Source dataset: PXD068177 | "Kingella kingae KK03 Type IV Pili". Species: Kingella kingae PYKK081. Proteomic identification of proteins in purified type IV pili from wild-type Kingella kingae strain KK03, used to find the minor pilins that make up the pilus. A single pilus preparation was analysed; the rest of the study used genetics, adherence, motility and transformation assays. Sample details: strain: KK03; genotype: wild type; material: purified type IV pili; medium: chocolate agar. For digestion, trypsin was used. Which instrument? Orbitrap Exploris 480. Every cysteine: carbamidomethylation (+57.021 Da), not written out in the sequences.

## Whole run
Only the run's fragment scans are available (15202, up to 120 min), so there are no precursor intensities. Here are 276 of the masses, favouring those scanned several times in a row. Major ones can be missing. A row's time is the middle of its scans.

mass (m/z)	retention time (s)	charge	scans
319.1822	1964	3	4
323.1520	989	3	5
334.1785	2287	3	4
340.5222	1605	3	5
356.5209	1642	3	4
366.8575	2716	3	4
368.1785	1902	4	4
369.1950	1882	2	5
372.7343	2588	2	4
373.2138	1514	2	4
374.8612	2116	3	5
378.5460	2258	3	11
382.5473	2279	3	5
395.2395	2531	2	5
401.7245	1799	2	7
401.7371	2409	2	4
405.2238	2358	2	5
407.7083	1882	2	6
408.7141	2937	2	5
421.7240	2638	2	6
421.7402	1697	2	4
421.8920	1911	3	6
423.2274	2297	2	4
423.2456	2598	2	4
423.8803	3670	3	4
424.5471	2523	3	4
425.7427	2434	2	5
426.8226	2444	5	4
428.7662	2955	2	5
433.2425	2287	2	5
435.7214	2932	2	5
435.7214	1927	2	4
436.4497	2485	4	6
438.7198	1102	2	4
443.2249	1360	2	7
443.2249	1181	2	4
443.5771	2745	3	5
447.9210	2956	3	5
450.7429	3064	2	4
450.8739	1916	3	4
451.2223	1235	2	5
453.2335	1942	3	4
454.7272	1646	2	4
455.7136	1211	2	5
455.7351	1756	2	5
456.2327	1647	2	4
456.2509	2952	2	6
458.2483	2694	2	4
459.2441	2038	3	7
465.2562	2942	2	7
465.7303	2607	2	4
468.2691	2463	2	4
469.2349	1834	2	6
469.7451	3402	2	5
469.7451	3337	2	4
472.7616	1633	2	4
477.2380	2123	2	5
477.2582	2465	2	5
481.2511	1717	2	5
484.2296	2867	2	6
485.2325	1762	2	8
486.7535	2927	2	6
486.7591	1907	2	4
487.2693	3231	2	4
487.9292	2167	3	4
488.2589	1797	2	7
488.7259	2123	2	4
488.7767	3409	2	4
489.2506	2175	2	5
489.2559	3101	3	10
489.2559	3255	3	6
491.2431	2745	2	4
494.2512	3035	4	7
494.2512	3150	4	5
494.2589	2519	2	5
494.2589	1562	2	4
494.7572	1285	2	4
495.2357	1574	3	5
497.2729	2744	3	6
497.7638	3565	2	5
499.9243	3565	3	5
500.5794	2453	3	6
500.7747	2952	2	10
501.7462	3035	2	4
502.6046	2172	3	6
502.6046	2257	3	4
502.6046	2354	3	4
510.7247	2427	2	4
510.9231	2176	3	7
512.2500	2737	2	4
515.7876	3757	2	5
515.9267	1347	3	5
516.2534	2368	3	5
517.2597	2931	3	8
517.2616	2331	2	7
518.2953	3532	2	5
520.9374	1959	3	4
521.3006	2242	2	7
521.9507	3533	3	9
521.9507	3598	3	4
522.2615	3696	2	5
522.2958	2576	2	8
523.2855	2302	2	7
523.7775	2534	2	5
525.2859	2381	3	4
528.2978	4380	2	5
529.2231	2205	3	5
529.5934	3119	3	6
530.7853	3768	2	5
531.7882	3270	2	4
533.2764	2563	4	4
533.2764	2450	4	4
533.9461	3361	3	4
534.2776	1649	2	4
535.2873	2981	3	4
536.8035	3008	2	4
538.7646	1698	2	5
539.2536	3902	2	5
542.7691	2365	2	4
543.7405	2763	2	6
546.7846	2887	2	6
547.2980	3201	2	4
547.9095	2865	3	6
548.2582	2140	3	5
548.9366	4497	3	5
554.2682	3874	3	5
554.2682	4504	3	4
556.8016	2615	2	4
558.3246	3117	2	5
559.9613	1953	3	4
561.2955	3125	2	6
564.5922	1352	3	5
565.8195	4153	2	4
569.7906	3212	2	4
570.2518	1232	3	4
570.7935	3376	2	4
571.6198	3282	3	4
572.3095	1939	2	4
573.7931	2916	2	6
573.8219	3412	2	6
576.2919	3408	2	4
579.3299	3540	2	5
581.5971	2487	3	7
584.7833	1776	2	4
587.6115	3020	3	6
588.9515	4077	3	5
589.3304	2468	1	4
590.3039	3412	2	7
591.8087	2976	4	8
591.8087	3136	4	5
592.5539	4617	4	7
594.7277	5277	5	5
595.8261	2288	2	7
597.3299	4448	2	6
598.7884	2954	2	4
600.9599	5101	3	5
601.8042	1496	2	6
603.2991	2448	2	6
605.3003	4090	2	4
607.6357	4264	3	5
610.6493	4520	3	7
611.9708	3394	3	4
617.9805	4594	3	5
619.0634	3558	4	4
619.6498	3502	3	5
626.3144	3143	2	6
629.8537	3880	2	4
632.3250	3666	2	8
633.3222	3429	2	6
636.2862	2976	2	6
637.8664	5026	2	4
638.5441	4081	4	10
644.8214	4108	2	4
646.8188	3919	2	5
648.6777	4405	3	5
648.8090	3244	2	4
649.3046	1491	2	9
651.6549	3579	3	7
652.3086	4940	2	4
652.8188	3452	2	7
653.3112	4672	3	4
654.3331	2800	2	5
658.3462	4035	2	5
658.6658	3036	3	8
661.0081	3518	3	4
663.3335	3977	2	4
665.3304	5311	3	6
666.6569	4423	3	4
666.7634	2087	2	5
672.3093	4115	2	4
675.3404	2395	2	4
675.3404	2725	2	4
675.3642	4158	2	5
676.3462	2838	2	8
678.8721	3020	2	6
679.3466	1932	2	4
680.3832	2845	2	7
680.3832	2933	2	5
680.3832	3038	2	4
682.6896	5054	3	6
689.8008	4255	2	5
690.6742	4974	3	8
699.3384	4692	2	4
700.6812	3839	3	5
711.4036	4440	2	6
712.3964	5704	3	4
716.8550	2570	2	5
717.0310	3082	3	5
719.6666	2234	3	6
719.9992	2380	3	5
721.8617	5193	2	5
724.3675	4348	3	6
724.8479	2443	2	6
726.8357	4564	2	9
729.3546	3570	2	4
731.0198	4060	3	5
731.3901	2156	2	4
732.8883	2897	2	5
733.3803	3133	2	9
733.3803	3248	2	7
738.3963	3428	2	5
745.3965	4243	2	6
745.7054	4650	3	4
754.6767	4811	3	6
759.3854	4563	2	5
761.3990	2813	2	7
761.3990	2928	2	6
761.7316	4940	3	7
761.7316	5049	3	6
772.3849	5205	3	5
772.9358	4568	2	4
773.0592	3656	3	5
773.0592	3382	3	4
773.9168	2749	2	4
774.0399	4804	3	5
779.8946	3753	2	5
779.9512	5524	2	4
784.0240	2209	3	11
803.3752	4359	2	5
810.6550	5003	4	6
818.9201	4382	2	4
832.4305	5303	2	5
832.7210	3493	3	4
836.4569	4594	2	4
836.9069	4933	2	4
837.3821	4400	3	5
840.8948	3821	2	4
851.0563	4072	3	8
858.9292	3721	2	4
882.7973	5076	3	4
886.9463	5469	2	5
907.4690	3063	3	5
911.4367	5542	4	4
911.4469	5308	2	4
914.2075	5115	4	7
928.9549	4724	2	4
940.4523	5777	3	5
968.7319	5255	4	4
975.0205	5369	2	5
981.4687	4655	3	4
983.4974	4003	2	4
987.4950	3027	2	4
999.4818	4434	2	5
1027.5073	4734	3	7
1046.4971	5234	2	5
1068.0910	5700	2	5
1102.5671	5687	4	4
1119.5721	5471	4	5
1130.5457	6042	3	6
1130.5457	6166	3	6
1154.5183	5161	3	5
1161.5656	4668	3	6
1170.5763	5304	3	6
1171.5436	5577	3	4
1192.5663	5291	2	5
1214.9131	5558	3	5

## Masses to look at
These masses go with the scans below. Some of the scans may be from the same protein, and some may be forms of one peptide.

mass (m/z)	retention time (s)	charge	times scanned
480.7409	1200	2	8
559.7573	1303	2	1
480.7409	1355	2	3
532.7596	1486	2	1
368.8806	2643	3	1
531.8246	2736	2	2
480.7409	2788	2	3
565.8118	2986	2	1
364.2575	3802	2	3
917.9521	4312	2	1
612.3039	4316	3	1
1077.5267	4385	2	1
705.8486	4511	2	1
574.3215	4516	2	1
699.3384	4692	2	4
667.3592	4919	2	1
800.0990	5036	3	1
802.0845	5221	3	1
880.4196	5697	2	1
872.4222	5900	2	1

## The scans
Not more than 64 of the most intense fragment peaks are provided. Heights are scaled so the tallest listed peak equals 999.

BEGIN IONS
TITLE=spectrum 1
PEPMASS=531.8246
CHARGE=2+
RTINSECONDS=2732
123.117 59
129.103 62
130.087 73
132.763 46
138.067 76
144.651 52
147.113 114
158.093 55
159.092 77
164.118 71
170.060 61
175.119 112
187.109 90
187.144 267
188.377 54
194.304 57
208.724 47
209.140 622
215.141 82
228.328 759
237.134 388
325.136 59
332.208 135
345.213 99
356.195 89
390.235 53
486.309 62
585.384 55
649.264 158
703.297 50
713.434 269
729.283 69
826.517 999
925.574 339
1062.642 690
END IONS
Interpretation: HVIQVLPTR
Est. probability: 99%
Ions assigned: y1-17 at 158.093, y1 at 175.119, a2 at 209.140, b2 at 237.134, b3-18 at 332.208, y3-17 at 356.195, y4 at 486.309, y6 at 713.434, y7 at 826.517, y8 at 925.574, precursor at 1062.642

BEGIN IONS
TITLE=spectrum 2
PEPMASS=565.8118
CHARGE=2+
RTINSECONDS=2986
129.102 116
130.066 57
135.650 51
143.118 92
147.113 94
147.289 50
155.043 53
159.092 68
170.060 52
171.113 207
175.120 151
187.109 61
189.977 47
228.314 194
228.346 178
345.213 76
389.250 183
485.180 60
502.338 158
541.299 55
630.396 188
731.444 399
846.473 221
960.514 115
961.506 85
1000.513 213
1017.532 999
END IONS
Interpretation: IGNDTQITIR
Est. probability: 99%
Ions assigned: a2 at 143.118, b2 at 171.113, y1 at 175.120, y3 at 389.250, y4 at 502.338, y5 at 630.396, y6 at 731.444, y7 at 846.473, y8 at 960.514, y9-17 at 1000.513, y9 at 1017.532

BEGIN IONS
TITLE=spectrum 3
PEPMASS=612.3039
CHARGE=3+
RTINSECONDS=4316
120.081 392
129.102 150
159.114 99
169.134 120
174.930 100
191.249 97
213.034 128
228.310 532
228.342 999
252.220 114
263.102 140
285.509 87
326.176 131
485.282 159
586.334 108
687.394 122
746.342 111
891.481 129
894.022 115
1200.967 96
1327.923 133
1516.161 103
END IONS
Interpretation: FDSAPVEPTGFTTAAPAR
Est. probability: 90%
Ions assigned: Imm-F at 120.081, b2 at 263.102, int. PVE at 326.176, y5 at 485.282, y6 at 586.334, y7 at 687.394, b7 at 746.342, y9 at 891.481

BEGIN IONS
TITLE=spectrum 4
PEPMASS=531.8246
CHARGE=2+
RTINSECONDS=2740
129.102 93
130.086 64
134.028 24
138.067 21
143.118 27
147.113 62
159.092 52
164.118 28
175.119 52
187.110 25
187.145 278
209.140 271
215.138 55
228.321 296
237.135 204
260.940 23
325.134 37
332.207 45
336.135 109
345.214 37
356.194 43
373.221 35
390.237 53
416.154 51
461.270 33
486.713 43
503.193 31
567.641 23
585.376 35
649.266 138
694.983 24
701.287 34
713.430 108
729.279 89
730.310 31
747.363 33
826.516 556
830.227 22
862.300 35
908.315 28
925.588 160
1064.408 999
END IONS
The same precursor as scan 1 and at about the same time. Recurring here: scan 1's b2, y1, y6, y7 and y8.
Interpretation: HVIQVLPTR
Est. probability: 99%
Ions assigned: y1 at 175.119, a2 at 209.140, b2 at 237.135, b3-18 at 332.207, y3-17 at 356.194, y3 at 373.221, y5 at 585.376, y6 at 713.430, y7 at 826.516, y8 at 925.588

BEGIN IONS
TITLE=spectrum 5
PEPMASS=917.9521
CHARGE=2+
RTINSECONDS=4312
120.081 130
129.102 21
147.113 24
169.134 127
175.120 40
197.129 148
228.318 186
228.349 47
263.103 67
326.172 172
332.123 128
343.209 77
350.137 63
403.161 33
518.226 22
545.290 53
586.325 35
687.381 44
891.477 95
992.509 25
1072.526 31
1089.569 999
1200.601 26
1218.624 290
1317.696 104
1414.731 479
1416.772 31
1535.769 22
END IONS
Same neutral mass as scan 3, in a different charge state and at about the same time. Shared peaks include scan 3's b2, y6, y7 and y9.
Interpretation: FDSAPVEPTGFTTAAPAR
Est. probability: 99%
Ions assigned: Imm-F at 120.081, int. PV-28 at 169.134, y1 at 175.120, int. PV at 197.129, b2 at 263.103, int. PVE at 326.172, b3-18 at 332.123, y3 at 343.209, b3 at 350.137, b4-18 at 403.161, b5 at 518.226, y11^2+ at 545.290, y6 at 586.325, y7 at 687.381, y9 at 891.477, y10 at 992.509, y11-17 at 1072.526, y11 at 1089.569, y12-18 at 1200.601, y12 at 1218.624, y13 at 1317.696, y14 at 1414.731

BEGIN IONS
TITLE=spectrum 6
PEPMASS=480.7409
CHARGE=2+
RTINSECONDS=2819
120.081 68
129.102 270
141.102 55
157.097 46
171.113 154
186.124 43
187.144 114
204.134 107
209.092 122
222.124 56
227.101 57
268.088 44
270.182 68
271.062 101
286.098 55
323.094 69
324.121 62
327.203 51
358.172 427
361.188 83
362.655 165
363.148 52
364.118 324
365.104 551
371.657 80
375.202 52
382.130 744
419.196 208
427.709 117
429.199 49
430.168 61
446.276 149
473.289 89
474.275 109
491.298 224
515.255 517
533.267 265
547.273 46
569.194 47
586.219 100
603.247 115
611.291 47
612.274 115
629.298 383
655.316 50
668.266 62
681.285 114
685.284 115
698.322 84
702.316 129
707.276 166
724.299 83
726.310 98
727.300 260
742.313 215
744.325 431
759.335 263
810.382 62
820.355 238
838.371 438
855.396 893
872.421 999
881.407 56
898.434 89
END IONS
Interpretation: NVAESAANGK
Est. probability: 30%
Ions assigned: y1-18 at 129.102, a2 at 186.124, y2 at 204.134, y6 at 547.273

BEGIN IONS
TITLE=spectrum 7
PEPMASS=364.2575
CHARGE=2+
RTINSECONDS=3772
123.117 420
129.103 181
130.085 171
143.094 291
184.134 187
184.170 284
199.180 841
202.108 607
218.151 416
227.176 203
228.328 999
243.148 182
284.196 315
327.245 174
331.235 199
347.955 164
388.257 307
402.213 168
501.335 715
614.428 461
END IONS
Interpretation: ILLGLAK
Est. probability: 98%
Ions assigned: y1-18 at 129.103, y1-17 at 130.085, a2 at 199.180, y2 at 218.151, b2 at 227.176, int. LLG at 284.196, y3 at 331.235, y4 at 388.257, y5 at 501.335, y6 at 614.428

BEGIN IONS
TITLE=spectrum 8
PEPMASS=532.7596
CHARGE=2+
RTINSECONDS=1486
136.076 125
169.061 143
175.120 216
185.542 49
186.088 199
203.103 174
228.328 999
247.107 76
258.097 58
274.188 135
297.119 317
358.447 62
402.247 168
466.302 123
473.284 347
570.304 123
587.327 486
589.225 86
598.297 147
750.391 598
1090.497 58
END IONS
Interpretation: EGQYNAQVR
Est. probability: 99%
Ions assigned: Imm-Y at 136.076, b2-18 at 169.061, y1 at 175.120, int. GQ at 186.088, y2 at 274.188, b3-18 at 297.119, y3 at 402.247, y4 at 473.284, y5-17 at 570.304, y5 at 587.327, y6 at 750.391

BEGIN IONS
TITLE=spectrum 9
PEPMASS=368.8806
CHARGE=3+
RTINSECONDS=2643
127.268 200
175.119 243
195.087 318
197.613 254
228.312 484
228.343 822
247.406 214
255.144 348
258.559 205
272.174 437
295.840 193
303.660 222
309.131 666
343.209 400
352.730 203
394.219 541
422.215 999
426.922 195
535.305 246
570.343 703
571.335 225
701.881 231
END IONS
Interpretation: HGNIINIAPR
Est. probability: 99%
Ions assigned: y1 at 175.119, b2 at 195.087, y2-17 at 255.144, y2 at 272.174, b3 at 309.131, y3 at 343.209, a4 at 394.219, b4 at 422.215, b5 at 535.305, y5 at 570.343

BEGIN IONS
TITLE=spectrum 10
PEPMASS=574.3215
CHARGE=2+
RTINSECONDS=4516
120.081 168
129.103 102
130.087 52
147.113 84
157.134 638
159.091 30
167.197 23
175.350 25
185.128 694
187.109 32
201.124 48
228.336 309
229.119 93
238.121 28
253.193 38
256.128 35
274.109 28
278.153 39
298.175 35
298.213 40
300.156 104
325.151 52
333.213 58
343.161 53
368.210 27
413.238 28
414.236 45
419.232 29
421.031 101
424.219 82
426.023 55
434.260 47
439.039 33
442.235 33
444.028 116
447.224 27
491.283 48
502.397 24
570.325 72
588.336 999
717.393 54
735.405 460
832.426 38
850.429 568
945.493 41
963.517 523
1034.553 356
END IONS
Interpretation: IALDFPGTSVK
Est. probability: 99%
Ions assigned: Imm-F at 120.081, y1-18 at 129.103, y1-17 at 130.087, y1 at 147.113, a2 at 157.134, b2 at 185.128, int. SV at 187.109, int. LD-28 at 201.124, int. LD at 229.119, int. PGT-18 at 238.121, int. PGT at 256.128, b3 at 298.213, int. ALD at 300.156, y3 at 333.213, int. PGTS at 343.161, y7^2+ at 368.210, b4 at 413.238, y4 at 434.260, int. ALDF at 447.224, y5 at 491.283, y6-18 at 570.325, y6 at 588.336, y7-18 at 717.393, y7 at 735.405, y8-18 at 832.426, y8 at 850.429, y9 at 963.517, y10 at 1034.553

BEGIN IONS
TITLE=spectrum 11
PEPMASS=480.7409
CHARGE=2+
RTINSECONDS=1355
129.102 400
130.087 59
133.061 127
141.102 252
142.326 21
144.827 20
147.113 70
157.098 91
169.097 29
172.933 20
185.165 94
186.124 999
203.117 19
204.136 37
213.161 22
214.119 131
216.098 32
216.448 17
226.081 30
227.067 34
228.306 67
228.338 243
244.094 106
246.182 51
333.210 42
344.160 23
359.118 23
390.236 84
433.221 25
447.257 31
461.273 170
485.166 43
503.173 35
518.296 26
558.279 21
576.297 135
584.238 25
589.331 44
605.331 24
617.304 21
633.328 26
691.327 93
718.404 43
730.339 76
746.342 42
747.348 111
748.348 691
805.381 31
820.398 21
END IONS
Interpretation: no reliable match

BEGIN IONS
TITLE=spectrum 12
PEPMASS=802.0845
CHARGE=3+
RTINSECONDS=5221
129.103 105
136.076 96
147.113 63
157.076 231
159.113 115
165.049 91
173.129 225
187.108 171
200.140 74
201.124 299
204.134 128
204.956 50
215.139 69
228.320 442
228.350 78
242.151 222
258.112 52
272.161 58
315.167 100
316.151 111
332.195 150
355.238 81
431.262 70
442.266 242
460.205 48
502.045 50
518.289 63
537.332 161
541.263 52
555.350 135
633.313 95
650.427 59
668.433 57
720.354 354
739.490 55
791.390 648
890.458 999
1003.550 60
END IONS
Interpretation: TVLQILAQESGM[Oxidation]NIVASDSVQGK
Est. probability: 99%
Ions assigned: y1-18 at 129.103, y1 at 147.113, a2 at 173.129, y2-17 at 187.108, b2 at 201.124, y2 at 204.134, int. LQ at 242.151, y3-17 at 315.167, y3 at 332.195, y4 at 431.262, b4 at 442.266, y5 at 518.289, b5 at 555.350, b6-18 at 650.427, b6 at 668.433, y7 at 720.354, y8 at 791.390, y9 at 890.458, y10 at 1003.550

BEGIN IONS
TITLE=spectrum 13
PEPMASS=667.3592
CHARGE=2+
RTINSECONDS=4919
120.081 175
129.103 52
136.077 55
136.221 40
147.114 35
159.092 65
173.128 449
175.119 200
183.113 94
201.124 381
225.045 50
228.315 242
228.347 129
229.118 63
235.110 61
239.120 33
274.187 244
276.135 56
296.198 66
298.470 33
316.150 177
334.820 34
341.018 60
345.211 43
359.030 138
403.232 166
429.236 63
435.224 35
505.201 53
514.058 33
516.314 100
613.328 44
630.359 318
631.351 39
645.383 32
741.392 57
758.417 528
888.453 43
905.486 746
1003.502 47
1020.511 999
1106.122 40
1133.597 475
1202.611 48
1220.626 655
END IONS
Interpretation: ISLDFQNIEVR
Est. probability: 99%
Ions assigned: Imm-F at 120.081, a2 at 173.128, y1 at 175.119, b2-18 at 183.113, b2 at 201.124, int. LD at 229.118, y2 at 274.187, int. FQ at 276.135, b3-18 at 296.198, int. SLD at 316.150, y3 at 403.232, b4 at 429.236, int. DFQN at 505.201, y4 at 516.314, y5-17 at 613.328, y5 at 630.359, y6-17 at 741.392, y6 at 758.417, y7-17 at 888.453, y7 at 905.486, y8 at 1020.511, y9 at 1133.597, y10-18 at 1202.611, y10 at 1220.626

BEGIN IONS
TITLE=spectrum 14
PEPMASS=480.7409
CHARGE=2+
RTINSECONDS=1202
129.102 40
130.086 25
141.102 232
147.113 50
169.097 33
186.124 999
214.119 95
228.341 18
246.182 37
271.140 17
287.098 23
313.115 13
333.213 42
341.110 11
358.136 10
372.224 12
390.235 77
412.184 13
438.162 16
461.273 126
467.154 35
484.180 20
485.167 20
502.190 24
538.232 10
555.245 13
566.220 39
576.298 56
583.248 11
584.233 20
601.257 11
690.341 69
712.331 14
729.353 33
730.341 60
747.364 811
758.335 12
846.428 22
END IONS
Interpretation: NVAESAANGK
Est. probability: 50%
Ions assigned: y1-18 at 129.102, y1-17 at 130.086, y1 at 147.113, a2 at 186.124, b2 at 214.119, b6-17 at 555.245, y8-18 at 729.353, y8-17 at 730.341, y8 at 747.364, y9 at 846.428

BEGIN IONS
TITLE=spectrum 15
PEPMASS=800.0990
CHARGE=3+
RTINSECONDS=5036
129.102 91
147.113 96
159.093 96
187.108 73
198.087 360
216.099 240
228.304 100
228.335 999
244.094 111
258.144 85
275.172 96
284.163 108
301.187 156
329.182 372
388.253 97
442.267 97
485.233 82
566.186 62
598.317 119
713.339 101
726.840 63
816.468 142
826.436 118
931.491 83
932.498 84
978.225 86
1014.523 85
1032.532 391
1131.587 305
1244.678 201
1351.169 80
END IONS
Interpretation: GSALIDPATNTLIVTDNQSVIQK
Est. probability: 99%
Ions assigned: y1-18 at 129.102, y1 at 147.113, int. SV at 187.108, b3-18 at 198.087, b3 at 216.099, y2-17 at 258.144, y2 at 275.172, a4 at 301.187, b4 at 329.182, y3 at 388.253, b5 at 442.267, y7 at 816.468, b9 at 826.436, y8 at 931.491, y8 isotope at 932.498, y9-18 at 1014.523, y9 at 1032.532, y10 at 1131.587, y11 at 1244.678

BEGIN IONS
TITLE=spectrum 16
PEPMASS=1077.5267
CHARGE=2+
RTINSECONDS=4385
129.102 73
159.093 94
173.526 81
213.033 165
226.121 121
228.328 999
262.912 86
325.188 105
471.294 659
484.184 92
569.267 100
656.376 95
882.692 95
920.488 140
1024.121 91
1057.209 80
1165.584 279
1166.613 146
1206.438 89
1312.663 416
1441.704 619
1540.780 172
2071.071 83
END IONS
Interpretation: GGQNSGLVEFSSAYTGQPQVK
Est. probability: 90%
Ions assigned: y1-18 at 129.102, int. QP at 226.121, int. PQV at 325.188, y4 at 471.294, b6-17 at 484.184, y6 at 656.376, y8 at 920.488, y11 at 1165.584, y12 at 1312.663, y13 at 1441.704, y14 at 1540.780

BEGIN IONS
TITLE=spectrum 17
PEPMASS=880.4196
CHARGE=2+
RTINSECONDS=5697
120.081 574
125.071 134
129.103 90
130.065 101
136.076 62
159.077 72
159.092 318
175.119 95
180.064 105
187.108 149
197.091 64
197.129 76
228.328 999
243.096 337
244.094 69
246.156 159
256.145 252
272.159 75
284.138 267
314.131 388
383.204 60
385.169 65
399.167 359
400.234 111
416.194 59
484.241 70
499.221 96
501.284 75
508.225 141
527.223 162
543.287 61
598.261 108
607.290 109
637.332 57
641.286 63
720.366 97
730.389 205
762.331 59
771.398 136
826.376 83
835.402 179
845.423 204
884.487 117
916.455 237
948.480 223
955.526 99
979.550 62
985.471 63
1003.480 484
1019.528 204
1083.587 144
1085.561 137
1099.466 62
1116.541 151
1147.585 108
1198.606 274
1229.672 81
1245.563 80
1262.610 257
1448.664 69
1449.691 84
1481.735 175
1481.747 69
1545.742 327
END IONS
Interpretation: DVPWDQALDLVM[Oxidation]DAR
Est. probability: 99%
Ions assigned: Imm-W at 159.092, y1 at 175.119, a2 at 187.108, b2-18 at 197.091, y2 at 246.156, int. PWD at 399.167, y4 at 508.225, int. PWDQ at 527.223, y5-64 at 543.287, int. PWDQA at 598.261, y5 at 607.290, y6 at 720.366, y7-64 at 771.398, y7 at 835.402, y8-64 at 884.487, y8 at 948.480, y9-64 at 955.526, y9 at 1019.528, y10-64 at 1083.587, y10 at 1147.585, y11-64 at 1198.606, y11 at 1262.610, y13-64 at 1481.747, y13 at 1545.742

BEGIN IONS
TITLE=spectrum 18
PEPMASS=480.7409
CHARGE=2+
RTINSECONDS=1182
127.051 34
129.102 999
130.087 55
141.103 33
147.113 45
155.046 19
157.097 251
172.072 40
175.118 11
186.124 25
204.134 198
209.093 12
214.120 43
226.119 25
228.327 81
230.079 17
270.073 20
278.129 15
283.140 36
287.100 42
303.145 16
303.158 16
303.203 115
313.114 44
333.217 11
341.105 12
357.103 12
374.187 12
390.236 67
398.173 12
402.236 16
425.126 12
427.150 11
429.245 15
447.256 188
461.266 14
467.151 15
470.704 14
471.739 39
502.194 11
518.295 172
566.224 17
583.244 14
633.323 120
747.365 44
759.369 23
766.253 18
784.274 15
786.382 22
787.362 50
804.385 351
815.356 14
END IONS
Interpretation: NVAESAANGK
Est. probability: 30%
Ions assigned: y1-18 at 129.102, y1-17 at 130.087, y1 at 147.113, a2 at 186.124, y2 at 204.134, b2 at 214.120, y8^2+ at 374.187, precursor-18^2+ at 471.739, y8 at 747.365

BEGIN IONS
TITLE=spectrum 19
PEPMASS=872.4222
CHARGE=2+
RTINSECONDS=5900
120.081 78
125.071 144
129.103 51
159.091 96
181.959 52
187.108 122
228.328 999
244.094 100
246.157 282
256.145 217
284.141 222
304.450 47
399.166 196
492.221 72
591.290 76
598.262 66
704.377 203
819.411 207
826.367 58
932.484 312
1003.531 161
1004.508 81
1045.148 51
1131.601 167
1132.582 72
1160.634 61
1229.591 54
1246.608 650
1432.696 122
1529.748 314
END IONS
Against scan 17, this peptide measures about 15.99 Da lighter. The peaks in common include that scan's y2. Shifted by that mass: that scan's y4 to 492.221, y5 to 591.290, y6 to 704.377, y7 to 819.411, y8 to 932.484.
Interpretation: DVPWDQALDLVMDAR
Est. probability: 99%
Ions assigned: Imm-W at 159.091, a2 at 187.108, int. DQ at 244.094, y2 at 246.157, int. PW-28 at 256.145, int. PW at 284.141, int. PWD at 399.166, y4 at 492.221, y5 at 591.290, int. PWDQA at 598.262, y6 at 704.377, y7 at 819.411, y8 at 932.484, y9 at 1003.531, y10 at 1131.601, y11-17 at 1229.591, y11 at 1246.608, y12 at 1432.696, y13 at 1529.748

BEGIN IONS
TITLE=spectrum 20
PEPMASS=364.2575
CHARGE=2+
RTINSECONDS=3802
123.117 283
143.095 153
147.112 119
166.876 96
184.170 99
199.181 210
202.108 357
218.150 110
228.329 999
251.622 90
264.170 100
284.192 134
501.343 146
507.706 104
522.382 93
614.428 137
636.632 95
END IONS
Same precursor as scan 7. Shared peaks include scan 7's y2, y5 and y6.
Interpretation: ILLGLAK
Est. probability: 95%
Ions assigned: y1 at 147.112, a2 at 199.181, y2 at 218.150, y5 at 501.343, y6 at 614.428

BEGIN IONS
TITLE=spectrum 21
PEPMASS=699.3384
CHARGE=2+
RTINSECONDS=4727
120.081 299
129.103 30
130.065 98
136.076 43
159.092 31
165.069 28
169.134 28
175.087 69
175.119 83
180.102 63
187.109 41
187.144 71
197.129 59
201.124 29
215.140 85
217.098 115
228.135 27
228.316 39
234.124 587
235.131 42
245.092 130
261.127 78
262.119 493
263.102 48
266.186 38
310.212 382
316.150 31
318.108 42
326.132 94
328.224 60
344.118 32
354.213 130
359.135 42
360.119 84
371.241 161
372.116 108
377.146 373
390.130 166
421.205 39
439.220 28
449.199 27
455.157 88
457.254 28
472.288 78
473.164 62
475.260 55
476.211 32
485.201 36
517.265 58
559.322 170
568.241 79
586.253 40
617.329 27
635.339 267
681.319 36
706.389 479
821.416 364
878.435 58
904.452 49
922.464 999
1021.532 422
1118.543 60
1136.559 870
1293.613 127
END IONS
Interpretation: NFDVTDFSTPVR
Est. probability: 99%
Ions assigned: Imm-F at 120.081, int. PV-28 at 169.134, y1 at 175.119, int. PV at 197.129, int. VT at 201.124, a2 at 234.124, b2-17 at 245.092, b2 at 262.119, int. FD at 263.102, int. DVT at 316.150, y3-17 at 354.213, b3-18 at 359.135, b3-17 at 360.119, y3 at 371.241, b3 at 377.146, y4 at 472.288, b4 at 476.211, y5 at 559.322, y6 at 706.389, y7 at 821.416, y8-18 at 904.452, y8 at 922.464, y9 at 1021.532, y10-18 at 1118.543, y10 at 1136.559

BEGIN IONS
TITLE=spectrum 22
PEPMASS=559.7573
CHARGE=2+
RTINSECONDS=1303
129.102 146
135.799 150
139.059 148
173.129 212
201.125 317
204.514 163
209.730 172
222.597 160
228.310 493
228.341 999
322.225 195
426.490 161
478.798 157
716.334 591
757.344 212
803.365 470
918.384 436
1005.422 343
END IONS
Interpretation: LSDSPNTNDR
Est. probability: 90%
Ions assigned: a2 at 173.129, b2 at 201.125, y6 at 716.334, y7 at 803.365, y8 at 918.384, y9 at 1005.422

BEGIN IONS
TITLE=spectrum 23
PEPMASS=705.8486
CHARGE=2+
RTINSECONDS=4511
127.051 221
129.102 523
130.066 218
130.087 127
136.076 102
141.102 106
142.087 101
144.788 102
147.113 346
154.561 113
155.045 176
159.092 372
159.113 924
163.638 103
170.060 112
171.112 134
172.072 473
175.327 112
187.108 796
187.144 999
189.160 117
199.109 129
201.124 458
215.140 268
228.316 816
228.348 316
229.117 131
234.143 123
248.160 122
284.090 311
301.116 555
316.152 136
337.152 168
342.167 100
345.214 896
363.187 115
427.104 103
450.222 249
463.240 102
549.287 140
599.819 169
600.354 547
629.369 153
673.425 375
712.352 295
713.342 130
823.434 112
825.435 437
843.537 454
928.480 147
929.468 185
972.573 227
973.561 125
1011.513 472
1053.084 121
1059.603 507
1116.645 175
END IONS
Interpretation: GNEVWIYVSESK
Est. probability: 99%
Ions assigned: y1-18 at 129.102, y1-17 at 130.087, Imm-Y at 136.076, y1 at 147.113, b2-17 at 155.045, Imm-W at 159.092, b2 at 172.072, y2 at 234.143, b3-17 at 284.090, b3 at 301.116, int. VSE at 316.152, y3 at 363.187, y4 at 450.222, y5 at 549.287, y6 at 712.352, y7 at 825.435, y8 at 1011.513

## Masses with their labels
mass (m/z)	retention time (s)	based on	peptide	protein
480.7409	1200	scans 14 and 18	NVAESAANGK (only a guess)	pilQ, if the peptide is right
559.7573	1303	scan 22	LSDSPNTNDR	pilQ
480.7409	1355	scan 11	unknown	-
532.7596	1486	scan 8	EGQYNAQVR	pilQ
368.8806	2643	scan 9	HGNIINIAPR	pilQ
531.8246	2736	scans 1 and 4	HVIQVLPTR	pilQ
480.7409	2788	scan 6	NVAESAANGK (only a guess)	pilQ, if the peptide is right
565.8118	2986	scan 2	IGNDTQITIR	pilQ
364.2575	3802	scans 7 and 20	ILLGLAK	pilQ
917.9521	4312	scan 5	FDSAPVEPTGFTTAAPAR	pilQ
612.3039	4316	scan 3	FDSAPVEPTGFTTAAPAR	pilQ
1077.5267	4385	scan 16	GGQNSGLVEFSSAYTGQPQVK	pilQ
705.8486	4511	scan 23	GNEVWIYVSESK	pilQ
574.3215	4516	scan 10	IALDFPGTSVK	pilQ
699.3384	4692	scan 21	NFDVTDFSTPVR	pilQ
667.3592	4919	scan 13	ISLDFQNIEVR	pilQ
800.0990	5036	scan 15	GSALIDPATNTLIVTDNQSVIQK	pilQ
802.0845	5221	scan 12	TVLQILAQESGM[Oxidation]NIVASDSVQGK	pilQ
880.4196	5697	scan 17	DVPWDQALDLVM[Oxidation]DAR	pilQ
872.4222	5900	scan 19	DVPWDQALDLVMDAR	pilQ

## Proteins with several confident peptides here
- Scans 1, 2, 3, 4, 5, 7, 8, 9, 10, 12, 13, 15, 16, 17, 19, 20, 21, 22 and 23: 15 peptides of PilQ (pilQ, B6SE80). These scans cover residues 45-73, 100-127, 163-183, 205-216, 223-232, 248-256, 277-310, 317-331, 338-347, 391-400 and 408-430 of its 700 residues. Scans 6, 14 and 18 may belong here too.